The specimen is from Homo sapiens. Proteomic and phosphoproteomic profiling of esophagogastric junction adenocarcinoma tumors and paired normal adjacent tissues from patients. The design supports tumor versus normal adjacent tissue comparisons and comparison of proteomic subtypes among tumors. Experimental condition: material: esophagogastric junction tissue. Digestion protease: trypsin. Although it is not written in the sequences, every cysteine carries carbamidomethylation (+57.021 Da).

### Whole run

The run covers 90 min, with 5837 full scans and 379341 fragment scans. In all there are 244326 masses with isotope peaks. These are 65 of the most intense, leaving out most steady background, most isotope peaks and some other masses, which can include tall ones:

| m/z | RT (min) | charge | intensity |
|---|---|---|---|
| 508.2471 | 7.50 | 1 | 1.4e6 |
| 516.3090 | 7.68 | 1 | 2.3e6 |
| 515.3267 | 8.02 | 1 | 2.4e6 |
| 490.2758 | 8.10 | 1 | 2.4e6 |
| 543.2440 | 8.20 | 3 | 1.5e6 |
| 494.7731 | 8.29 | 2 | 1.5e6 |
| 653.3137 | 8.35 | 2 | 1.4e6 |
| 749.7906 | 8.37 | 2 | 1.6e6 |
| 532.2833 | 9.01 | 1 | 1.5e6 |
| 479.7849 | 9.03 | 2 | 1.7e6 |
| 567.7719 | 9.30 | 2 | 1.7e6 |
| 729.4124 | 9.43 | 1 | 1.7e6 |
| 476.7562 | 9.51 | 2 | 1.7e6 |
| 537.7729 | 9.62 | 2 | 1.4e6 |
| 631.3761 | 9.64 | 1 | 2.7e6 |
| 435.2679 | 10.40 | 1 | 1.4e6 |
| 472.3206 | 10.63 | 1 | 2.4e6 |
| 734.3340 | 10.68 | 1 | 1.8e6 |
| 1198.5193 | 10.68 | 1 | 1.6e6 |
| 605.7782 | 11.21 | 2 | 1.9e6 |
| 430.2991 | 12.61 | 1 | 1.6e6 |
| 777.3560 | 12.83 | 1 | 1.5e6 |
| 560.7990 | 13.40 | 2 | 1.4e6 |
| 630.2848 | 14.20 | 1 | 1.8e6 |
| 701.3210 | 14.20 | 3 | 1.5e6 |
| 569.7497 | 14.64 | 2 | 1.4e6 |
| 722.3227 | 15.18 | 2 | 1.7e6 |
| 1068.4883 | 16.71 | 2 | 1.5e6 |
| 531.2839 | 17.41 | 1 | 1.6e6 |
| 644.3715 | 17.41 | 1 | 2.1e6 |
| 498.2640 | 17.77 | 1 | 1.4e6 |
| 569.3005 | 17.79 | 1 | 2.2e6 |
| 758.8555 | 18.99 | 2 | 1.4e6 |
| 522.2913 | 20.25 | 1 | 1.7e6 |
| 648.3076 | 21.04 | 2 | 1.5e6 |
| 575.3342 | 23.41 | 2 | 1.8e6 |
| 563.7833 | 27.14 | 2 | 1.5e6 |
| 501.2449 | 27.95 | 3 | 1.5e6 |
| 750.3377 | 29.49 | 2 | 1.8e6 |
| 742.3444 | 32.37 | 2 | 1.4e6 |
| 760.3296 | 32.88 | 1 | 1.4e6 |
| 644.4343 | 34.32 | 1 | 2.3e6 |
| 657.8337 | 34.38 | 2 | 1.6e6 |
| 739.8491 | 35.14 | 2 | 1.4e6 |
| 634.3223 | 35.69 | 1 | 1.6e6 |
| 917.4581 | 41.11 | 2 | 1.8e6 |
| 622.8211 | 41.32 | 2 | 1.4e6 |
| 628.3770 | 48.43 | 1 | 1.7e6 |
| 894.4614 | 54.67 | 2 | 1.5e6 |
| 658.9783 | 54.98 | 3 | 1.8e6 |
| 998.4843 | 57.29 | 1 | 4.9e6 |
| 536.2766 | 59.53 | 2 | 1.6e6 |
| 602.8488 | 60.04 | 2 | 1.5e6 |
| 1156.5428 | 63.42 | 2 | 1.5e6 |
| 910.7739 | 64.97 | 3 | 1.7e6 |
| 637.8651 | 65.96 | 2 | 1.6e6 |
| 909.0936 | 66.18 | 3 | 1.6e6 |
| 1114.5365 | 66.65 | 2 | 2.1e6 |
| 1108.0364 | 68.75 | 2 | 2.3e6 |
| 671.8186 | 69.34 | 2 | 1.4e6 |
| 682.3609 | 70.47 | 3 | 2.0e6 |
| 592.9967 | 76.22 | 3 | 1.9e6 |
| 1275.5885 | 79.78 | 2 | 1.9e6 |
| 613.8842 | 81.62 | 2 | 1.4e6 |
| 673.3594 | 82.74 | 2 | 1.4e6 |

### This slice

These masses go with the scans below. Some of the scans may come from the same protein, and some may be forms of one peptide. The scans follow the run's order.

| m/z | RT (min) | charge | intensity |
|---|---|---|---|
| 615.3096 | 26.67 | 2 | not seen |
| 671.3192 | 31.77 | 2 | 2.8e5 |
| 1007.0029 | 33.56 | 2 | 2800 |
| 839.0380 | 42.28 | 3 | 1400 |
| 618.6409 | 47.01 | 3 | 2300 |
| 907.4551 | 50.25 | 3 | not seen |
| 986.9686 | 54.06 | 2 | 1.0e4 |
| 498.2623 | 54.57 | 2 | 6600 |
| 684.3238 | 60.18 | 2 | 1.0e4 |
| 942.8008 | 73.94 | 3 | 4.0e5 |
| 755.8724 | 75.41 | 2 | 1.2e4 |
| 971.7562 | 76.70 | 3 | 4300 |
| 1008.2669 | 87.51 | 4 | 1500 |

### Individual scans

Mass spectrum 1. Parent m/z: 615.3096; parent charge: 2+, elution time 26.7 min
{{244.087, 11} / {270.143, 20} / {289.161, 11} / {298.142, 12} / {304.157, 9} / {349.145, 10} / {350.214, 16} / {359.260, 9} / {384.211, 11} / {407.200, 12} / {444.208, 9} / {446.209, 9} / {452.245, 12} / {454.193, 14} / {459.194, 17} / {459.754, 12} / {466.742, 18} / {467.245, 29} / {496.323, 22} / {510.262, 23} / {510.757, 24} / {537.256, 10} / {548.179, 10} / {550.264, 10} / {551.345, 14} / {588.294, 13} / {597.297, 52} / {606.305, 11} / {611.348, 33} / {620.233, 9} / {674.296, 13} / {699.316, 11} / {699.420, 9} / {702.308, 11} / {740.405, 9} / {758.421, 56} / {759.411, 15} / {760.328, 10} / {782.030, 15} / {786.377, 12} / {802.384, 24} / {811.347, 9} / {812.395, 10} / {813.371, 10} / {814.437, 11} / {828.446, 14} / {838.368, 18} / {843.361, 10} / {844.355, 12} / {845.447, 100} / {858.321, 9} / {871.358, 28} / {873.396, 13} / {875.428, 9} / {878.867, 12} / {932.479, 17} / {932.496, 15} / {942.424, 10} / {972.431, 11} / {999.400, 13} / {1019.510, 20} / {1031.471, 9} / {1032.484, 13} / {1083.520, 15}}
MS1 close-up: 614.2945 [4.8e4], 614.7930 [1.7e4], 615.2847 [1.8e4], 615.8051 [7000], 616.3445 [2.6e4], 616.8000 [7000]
Fragment annotation:
- y3, 359.260
- y4, 496.323
- y5, 611.348
- y6, 758.421
- y7, 845.447
- y8, 932.479
- y8(2+), 466.742
- y9, 1019.510
- y9(2+), 510.262
- b3, 298.142
- b8, 871.358
- b10, 1083.520
- y6-18, 740.405
- b5-18, 454.193
- a3, 270.143
- a8, 843.361
- precursor-18(2+), 606.305
- int(HVI), 350.214
Shortlist: {"[-18.0106]-EVSSSFDHVIK": 0.75}

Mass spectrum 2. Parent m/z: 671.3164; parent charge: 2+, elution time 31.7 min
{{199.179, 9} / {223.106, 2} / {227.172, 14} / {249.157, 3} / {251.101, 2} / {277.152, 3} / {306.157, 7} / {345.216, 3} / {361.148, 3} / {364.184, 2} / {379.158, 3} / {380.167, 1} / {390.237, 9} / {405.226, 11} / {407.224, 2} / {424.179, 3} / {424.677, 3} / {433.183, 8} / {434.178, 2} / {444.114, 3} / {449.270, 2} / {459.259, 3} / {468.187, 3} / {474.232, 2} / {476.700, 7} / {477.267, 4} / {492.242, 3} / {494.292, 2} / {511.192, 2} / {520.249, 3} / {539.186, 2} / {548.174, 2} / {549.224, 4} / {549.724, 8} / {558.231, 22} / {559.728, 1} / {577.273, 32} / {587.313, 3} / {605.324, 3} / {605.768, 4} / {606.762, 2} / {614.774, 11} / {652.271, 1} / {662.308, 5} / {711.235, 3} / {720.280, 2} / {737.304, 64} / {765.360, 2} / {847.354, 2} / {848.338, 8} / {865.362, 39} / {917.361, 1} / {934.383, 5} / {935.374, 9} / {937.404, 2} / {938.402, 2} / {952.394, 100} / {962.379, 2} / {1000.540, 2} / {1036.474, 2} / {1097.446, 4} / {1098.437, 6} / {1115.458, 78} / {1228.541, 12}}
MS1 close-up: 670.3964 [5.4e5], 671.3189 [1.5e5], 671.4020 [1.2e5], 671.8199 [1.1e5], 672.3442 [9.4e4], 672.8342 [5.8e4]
Fragment annotation:
- y2, 306.157
- y3, 405.226
- y4, 520.249
- y5, 577.273
- y6, 737.304
- y7, 865.362
- y7(2+), 433.183
- y8, 952.394
- y8(2+), 476.700
- y9, 1115.458
- y9(2+), 558.231
- y10, 1228.541
- y10(2+), 614.774
- b2, 227.172
- b3, 390.237
- b4, 477.267
- b5, 605.324
- b6, 765.360
- b8, 937.404
- b9, 1036.474
- y6-17, 720.280
- y7-18, 847.354
- y7-17, 848.338
- y7-18(2+), 424.179
- y7-17(2+), 424.677
- y8-18, 934.383
- y8-17, 935.374
- y8-17(2+), 468.187
- y9-18, 1097.446
- y9-17, 1098.437
- y9-18(2+), 549.224
- y9-17(2+), 549.724
- y10-18(2+), 605.768
- b4-18, 459.259
- b5-18, 587.313
- a2, 199.179
- a4, 449.270
- precursor-18(2+), 662.308
- int(YS-28), 223.106
- int(LY-28), 249.157
- int(YS), 251.101
- int(LY), 277.152
- int(YSQ-18), 361.148
- int(LYS), 364.184
- int(YSQ), 379.158
- int(LYSQ), 492.242
- int(YSQC), 539.186
- b8 M+1, 938.402
Shortlist: {"ILYSQCGDVMR": 0.99}

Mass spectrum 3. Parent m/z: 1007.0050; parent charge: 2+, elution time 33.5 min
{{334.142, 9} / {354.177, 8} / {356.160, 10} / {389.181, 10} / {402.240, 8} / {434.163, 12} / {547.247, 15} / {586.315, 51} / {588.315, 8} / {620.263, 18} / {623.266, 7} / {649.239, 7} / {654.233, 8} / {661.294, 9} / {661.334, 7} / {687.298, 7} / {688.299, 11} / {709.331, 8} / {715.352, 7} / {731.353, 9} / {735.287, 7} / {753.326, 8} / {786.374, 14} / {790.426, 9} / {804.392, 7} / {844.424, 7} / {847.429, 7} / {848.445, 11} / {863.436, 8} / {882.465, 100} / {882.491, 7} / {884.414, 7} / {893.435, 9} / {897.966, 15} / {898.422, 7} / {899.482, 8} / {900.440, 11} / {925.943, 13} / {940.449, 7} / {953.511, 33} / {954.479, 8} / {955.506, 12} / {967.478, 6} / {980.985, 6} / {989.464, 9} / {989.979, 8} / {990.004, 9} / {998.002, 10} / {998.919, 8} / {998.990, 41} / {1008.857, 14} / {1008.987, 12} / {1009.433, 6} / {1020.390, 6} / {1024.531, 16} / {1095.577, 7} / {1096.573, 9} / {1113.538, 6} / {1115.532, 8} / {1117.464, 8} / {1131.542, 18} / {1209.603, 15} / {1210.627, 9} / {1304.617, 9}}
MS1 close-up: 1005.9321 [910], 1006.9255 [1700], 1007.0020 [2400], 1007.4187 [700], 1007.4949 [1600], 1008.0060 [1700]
Fragment annotation:
- y4, 402.240
- y6, 586.315
- y9, 882.465
- y10, 953.511
- y11, 1024.531
- y12, 1095.577
- y13, 1209.603
- y17(2+), 790.426
- y19(2+), 897.966
- b3, 434.163
- b4, 547.247
- b7, 804.392
- b9, 989.464
- b11, 1131.542
- b6-18, 687.298
- b6-17, 688.299
- b7-18, 786.374
- b11-18, 1113.538
- precursor-18(2+), 998.002
Shortlist: {"W[+31.9898]TNLGTVNAAAPAQPSTGPK": 0.90}

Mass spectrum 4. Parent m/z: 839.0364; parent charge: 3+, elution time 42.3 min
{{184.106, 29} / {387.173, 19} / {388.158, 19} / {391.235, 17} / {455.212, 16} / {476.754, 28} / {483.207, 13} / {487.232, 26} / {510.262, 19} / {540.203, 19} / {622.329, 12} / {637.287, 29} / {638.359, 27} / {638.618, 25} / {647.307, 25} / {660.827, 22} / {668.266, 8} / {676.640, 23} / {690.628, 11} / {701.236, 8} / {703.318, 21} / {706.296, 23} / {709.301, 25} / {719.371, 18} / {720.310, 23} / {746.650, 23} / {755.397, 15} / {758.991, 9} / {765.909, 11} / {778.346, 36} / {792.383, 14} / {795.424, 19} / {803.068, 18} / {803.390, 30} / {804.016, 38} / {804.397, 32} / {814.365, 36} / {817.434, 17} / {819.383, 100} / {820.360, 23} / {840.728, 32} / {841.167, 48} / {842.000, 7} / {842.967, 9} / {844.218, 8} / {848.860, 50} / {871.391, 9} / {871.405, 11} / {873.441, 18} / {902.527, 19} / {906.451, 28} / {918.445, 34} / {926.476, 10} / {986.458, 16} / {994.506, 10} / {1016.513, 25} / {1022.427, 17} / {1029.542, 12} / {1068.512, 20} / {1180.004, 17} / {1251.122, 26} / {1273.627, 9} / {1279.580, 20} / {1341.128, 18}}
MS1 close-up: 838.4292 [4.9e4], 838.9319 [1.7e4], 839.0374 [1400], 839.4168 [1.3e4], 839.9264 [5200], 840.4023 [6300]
Fragment annotation:
- y3, 391.235
- y7, 871.405
- y17(2+), 848.860
- y23(2+), 1180.004
- b7, 819.383
- b9(2+), 487.232
Shortlist: {"RQENPGHPGGAGGGEQDFMSDLMK": 0.60}

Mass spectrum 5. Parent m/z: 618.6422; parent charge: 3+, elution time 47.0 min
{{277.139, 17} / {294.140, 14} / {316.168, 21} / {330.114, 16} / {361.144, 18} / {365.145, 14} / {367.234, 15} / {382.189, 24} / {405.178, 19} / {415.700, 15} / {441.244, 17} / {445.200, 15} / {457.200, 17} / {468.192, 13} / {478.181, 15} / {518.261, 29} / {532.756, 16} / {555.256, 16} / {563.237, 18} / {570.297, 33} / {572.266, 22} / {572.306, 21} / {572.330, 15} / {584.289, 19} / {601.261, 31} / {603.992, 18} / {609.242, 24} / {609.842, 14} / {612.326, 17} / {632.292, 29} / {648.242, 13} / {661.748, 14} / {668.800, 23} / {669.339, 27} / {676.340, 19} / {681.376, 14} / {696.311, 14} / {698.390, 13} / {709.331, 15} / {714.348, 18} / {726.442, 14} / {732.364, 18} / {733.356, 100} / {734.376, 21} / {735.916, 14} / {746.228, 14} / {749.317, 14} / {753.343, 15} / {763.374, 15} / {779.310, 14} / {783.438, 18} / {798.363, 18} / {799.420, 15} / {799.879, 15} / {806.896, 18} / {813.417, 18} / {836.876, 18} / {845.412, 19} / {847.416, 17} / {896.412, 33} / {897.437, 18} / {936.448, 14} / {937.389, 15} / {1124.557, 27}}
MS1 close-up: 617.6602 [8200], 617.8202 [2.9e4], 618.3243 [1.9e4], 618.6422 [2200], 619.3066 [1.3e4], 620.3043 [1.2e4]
Fragment annotation:
- y5, 570.297
- y6, 733.356
- y7, 896.412
- y13(2+), 806.896
- b4, 518.261
- b5, 632.292
- b7, 845.412
- y5-17(2+), 277.139
- y13-17(2+), 798.363
- b6-17, 714.348
- int(QFE), 405.178
- int(NVNI), 441.244
- int(ENVN), 457.200
Shortlist: {"IQFENVNIYYGTQHK": 0.99}

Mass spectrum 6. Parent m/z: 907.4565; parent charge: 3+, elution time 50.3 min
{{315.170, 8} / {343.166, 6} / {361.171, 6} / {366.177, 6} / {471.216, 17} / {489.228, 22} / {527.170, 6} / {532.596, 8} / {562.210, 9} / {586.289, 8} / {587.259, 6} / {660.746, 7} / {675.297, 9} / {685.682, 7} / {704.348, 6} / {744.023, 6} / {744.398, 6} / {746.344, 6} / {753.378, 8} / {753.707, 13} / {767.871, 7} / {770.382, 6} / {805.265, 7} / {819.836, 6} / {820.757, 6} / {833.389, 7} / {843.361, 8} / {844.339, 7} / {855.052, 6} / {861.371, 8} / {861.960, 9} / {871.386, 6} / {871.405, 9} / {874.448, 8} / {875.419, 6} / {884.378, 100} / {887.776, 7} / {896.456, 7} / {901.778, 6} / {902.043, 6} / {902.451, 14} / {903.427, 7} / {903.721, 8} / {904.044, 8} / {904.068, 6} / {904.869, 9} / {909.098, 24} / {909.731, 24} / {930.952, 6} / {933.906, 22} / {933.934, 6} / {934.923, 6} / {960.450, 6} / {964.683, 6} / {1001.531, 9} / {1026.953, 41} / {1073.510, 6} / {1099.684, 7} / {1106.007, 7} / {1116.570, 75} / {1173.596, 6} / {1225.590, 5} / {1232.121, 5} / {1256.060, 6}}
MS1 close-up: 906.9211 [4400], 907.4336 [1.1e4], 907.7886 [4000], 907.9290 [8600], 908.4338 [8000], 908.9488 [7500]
Fragment annotation:
- y6, 744.398
- y9, 1001.531
- y21(2+), 1116.570
- b4, 361.171
- b5, 489.228
- b5-18, 471.216
- precursor-17(3+), 901.778
Shortlist: {"TGTTQPN[+0.9840]GQIPQATHSVSAVLQEAQR": 0.50}

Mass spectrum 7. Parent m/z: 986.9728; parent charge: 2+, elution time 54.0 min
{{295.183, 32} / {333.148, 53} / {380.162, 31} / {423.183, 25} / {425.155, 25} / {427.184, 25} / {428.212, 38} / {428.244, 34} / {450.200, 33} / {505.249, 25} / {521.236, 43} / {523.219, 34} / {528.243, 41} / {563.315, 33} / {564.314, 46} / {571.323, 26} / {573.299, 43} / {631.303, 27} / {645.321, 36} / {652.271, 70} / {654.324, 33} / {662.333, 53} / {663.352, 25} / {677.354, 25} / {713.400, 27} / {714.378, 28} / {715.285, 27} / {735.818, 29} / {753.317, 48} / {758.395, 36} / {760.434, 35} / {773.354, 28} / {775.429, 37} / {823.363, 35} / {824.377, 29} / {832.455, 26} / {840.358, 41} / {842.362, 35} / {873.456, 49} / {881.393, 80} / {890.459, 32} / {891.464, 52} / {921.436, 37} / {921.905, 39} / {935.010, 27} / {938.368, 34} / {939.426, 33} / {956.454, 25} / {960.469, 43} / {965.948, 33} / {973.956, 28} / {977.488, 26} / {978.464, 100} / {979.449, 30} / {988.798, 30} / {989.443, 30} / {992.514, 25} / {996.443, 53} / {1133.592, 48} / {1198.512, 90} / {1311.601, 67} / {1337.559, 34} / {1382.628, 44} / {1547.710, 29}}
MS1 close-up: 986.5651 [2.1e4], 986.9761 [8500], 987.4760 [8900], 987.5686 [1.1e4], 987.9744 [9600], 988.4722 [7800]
Fragment annotation:
- y4, 521.236
- y5, 652.271
- y6, 753.317
- y7, 840.358
- y8, 939.426
- y9, 996.443
- y11, 1198.512
- y12, 1311.601
- y13, 1382.628
- y14(2+), 773.354
- b4, 428.244
- b7, 775.429
- b8, 890.459
- b9, 977.488
- b11, 1133.592
- y17-18(2+), 921.436
- y17-17(2+), 921.905
- b5-18, 573.299
- b6-17, 645.321
- b7-17, 758.395
- b9-17, 960.469
- precursor-17(2+), 978.464
- int(NTYA), 450.200
Shortlist: {"LVNTYALDSGVSTMNEMK": 0.99}

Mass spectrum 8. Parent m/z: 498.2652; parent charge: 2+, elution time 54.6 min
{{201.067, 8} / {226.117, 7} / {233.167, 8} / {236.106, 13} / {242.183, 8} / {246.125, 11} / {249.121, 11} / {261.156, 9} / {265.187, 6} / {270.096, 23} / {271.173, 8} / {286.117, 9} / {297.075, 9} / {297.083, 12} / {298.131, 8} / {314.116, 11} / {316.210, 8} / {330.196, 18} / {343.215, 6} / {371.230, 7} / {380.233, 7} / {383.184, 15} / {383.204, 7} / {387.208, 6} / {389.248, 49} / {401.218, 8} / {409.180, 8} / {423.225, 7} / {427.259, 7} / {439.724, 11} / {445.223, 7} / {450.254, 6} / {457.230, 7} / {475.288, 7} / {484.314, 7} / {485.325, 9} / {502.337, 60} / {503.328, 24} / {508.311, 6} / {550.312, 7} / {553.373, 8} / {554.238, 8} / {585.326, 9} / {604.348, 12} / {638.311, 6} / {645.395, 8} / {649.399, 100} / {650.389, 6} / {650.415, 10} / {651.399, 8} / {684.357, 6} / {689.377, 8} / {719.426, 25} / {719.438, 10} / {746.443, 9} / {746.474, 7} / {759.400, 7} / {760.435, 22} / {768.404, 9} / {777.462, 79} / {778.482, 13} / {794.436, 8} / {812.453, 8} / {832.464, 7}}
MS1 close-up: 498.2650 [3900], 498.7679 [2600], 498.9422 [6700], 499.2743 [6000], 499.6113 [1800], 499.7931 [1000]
Fragment annotation:
- y2, 261.156
- y3, 389.248
- y4, 502.337
- b2, 249.121
Shortlist: {"FTNMLKNK": 0.95}

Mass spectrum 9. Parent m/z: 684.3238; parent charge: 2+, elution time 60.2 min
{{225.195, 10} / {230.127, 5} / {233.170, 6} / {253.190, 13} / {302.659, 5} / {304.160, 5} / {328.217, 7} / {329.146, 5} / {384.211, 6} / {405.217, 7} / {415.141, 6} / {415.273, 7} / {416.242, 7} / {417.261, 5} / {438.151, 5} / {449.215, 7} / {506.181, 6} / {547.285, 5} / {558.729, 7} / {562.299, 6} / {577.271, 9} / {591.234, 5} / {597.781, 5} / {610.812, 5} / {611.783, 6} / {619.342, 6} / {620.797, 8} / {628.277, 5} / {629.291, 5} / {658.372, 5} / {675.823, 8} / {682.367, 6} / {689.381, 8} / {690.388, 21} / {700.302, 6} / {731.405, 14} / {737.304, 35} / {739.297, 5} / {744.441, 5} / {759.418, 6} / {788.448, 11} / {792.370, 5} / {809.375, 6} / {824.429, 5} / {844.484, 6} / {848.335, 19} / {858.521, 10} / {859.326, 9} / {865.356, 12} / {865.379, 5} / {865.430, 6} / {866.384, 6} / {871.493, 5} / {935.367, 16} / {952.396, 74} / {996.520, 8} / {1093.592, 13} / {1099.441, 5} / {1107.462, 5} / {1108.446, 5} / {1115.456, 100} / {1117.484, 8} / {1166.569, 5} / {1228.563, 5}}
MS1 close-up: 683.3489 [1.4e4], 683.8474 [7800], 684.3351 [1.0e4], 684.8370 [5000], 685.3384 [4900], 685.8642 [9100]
Compared with scan 2, the neutral mass is about 26.01 Da heavier. The peaks in common include that scan's y5, y6, y7, y8 and y9. Shifted by that mass: that scan's b2 to 253.190.
Fragment annotation:
- y5, 577.271
- y6, 737.304
- y7, 865.356
- y8, 952.396
- y9, 1115.456
- b2, 253.190
- y7-17, 848.335
- y8-17, 935.367
- a2, 225.195
Shortlist: {"[+26.0157]-ILYSQCGDVMR": 0.80}

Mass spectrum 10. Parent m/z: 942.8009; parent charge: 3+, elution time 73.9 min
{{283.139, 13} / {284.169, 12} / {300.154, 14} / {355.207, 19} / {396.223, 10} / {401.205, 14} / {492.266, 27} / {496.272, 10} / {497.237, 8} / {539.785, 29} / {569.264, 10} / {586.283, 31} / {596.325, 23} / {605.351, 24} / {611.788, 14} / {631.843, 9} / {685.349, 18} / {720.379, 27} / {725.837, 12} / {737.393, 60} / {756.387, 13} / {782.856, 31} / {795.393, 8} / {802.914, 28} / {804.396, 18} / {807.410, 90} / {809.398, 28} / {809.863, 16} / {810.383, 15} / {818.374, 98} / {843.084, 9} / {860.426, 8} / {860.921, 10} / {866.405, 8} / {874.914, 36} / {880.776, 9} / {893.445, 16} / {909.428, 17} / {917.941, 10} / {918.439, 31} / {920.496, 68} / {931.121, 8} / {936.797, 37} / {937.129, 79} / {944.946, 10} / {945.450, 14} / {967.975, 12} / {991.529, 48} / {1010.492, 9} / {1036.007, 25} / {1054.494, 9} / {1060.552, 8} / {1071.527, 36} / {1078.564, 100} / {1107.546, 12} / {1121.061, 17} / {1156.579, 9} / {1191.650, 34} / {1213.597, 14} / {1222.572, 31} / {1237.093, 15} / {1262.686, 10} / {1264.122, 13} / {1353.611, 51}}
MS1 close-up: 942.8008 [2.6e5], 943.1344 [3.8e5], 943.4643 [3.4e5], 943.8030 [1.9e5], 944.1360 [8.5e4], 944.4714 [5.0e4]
Fragment annotation: none made
Shortlist: no confident match

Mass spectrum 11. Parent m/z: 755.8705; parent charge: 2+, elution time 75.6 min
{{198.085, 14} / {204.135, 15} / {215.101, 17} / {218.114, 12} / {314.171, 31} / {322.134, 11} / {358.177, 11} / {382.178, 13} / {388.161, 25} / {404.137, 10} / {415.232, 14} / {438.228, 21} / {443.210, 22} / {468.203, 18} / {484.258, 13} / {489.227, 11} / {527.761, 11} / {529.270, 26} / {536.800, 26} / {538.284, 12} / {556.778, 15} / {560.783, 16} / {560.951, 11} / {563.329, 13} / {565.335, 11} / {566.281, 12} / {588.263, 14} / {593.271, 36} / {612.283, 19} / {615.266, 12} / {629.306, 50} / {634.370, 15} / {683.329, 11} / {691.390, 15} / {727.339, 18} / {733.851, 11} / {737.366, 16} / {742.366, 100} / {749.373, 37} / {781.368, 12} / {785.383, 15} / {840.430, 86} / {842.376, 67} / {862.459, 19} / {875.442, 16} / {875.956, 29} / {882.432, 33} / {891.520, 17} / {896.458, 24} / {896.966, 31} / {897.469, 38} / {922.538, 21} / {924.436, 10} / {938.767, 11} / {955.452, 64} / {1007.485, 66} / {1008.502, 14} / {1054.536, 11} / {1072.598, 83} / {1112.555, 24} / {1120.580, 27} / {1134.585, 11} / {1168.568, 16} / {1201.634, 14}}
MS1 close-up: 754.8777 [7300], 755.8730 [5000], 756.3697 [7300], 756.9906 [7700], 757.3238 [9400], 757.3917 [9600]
Fragment annotation:
- y2, 218.114
- y4, 468.203
- y5, 615.266
- y7, 785.383
- y8, 882.432
- b3, 388.161
- b5, 629.306
- b8, 896.458
- b5-17, 612.283
- b10-18, 1112.555
Shortlist: {"QVCQLPGLFSYAQ": 0.95}

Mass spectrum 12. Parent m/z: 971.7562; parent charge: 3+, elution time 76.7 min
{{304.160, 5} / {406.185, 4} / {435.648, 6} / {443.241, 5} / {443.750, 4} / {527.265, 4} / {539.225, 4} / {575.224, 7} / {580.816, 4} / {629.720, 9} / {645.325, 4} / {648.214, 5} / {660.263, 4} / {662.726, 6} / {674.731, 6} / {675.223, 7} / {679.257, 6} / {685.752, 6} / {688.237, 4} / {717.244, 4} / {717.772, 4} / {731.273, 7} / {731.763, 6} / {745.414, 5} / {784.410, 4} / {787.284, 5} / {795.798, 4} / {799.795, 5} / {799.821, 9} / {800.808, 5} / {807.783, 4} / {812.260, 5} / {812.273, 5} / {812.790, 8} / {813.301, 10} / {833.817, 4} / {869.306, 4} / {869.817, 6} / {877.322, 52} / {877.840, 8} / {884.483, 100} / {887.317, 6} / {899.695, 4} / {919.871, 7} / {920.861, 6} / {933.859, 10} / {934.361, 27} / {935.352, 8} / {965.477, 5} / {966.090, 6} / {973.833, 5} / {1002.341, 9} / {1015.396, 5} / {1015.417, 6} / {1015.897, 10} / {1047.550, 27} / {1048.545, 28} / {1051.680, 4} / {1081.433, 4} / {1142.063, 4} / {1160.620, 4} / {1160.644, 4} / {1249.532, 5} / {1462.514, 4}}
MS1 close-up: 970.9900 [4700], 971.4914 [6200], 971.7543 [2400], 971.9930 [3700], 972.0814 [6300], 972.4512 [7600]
Fragment annotation:
- y2, 304.160
- y7, 884.483
- y8, 1047.550
- y9, 1160.620
- y9(2+), 580.816
- b7, 887.317
- b8, 1002.341
- b10(2+), 674.731
- b11(2+), 731.273
- b12(2+), 812.790
- b13(2+), 877.322
- b14(2+), 933.859
- b15(2+), 1015.396
- y19-17(2+), 1249.532
- b7-18, 869.306
- b7-17(2+), 435.648
- precursor-17(3+), 966.090
- int(DWCL), 575.224
- b15(2+) M+1, 1015.897
- y8 M+1, 1048.545
Shortlist: {"THCDCNVDWCLYEIYPELQIER": 0.90}

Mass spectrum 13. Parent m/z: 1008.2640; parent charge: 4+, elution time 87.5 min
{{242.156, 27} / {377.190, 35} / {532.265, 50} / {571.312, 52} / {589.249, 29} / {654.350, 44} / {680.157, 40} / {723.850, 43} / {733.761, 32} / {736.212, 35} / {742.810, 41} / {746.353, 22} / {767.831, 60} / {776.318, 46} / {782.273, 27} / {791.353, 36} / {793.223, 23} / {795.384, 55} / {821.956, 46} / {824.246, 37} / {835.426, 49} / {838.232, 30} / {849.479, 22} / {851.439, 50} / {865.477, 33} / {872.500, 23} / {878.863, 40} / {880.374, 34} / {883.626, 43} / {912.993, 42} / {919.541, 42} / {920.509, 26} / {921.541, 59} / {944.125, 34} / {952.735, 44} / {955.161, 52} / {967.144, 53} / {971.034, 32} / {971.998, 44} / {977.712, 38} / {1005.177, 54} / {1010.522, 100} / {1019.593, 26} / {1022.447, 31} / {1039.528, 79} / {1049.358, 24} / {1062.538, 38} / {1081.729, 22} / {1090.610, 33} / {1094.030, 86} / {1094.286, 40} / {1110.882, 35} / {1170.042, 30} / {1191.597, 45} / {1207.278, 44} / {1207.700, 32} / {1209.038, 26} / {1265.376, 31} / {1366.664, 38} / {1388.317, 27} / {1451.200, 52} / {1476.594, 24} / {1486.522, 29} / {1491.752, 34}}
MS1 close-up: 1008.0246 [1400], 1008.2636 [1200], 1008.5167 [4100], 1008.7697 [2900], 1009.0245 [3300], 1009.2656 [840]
Fragment annotation: none made
Shortlist: not identified

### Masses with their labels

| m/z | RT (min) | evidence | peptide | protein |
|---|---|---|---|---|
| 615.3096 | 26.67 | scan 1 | [-18.0106]-EVSSSFDHVIK (uncertain) | MTCH2, if the peptide is right |
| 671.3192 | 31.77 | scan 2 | ILYSQCGDVMR | MYL6 (or a close relative) |
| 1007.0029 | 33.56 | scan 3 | W[+31.9898]TNLGTVNAAAPAQPSTGPK | APBB1IP |
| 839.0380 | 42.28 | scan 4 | RQENPGHPGGAGGGEQDFMSDLMK (uncertain) | APBB1IP, if the peptide is right |
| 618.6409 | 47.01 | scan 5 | IQFENVNIYYGTQHK | APBB1IP |
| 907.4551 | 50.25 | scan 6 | TGTTQPN[+0.9840]GQIPQATHSVSAVLQEAQR (uncertain) | APBB1IP, if the peptide is right |
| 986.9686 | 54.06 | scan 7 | LVNTYALDSGVSTMNEMK | MTCH2 |
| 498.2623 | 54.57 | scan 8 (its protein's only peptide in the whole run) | FTNMLKNK | CHTOP (rests on one peptide) |
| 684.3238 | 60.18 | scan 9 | [+26.0157]-ILYSQCGDVMR (uncertain) | MYL6 (or a close relative), if the peptide is right |
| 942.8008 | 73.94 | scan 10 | not assigned | - |
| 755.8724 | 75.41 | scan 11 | QVCQLPGLFSYAQ | MTCH2 |
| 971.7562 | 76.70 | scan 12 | THCDCNVDWCLYEIYPELQIER | APBB1IP |
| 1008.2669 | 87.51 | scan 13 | not assigned | - |

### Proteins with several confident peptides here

- Scans 3, 5 and 12: 3 peptides of Amyloid beta A4 precursor protein-binding family B member 1-interacting protein (APBB1IP, Q7Z5R6). These scans cover residues 211-232, 357-371 and 440-459 of its 666 residues. Scans 4 and 6 may belong here too.
- Scans 7 and 11: 2 peptides of Mitochondrial carrier homolog 2 (MTCH2, Q9Y6C9). These scans cover residues 47-59 and 202-219 of its 303 residues. Scan 1 may belong here too.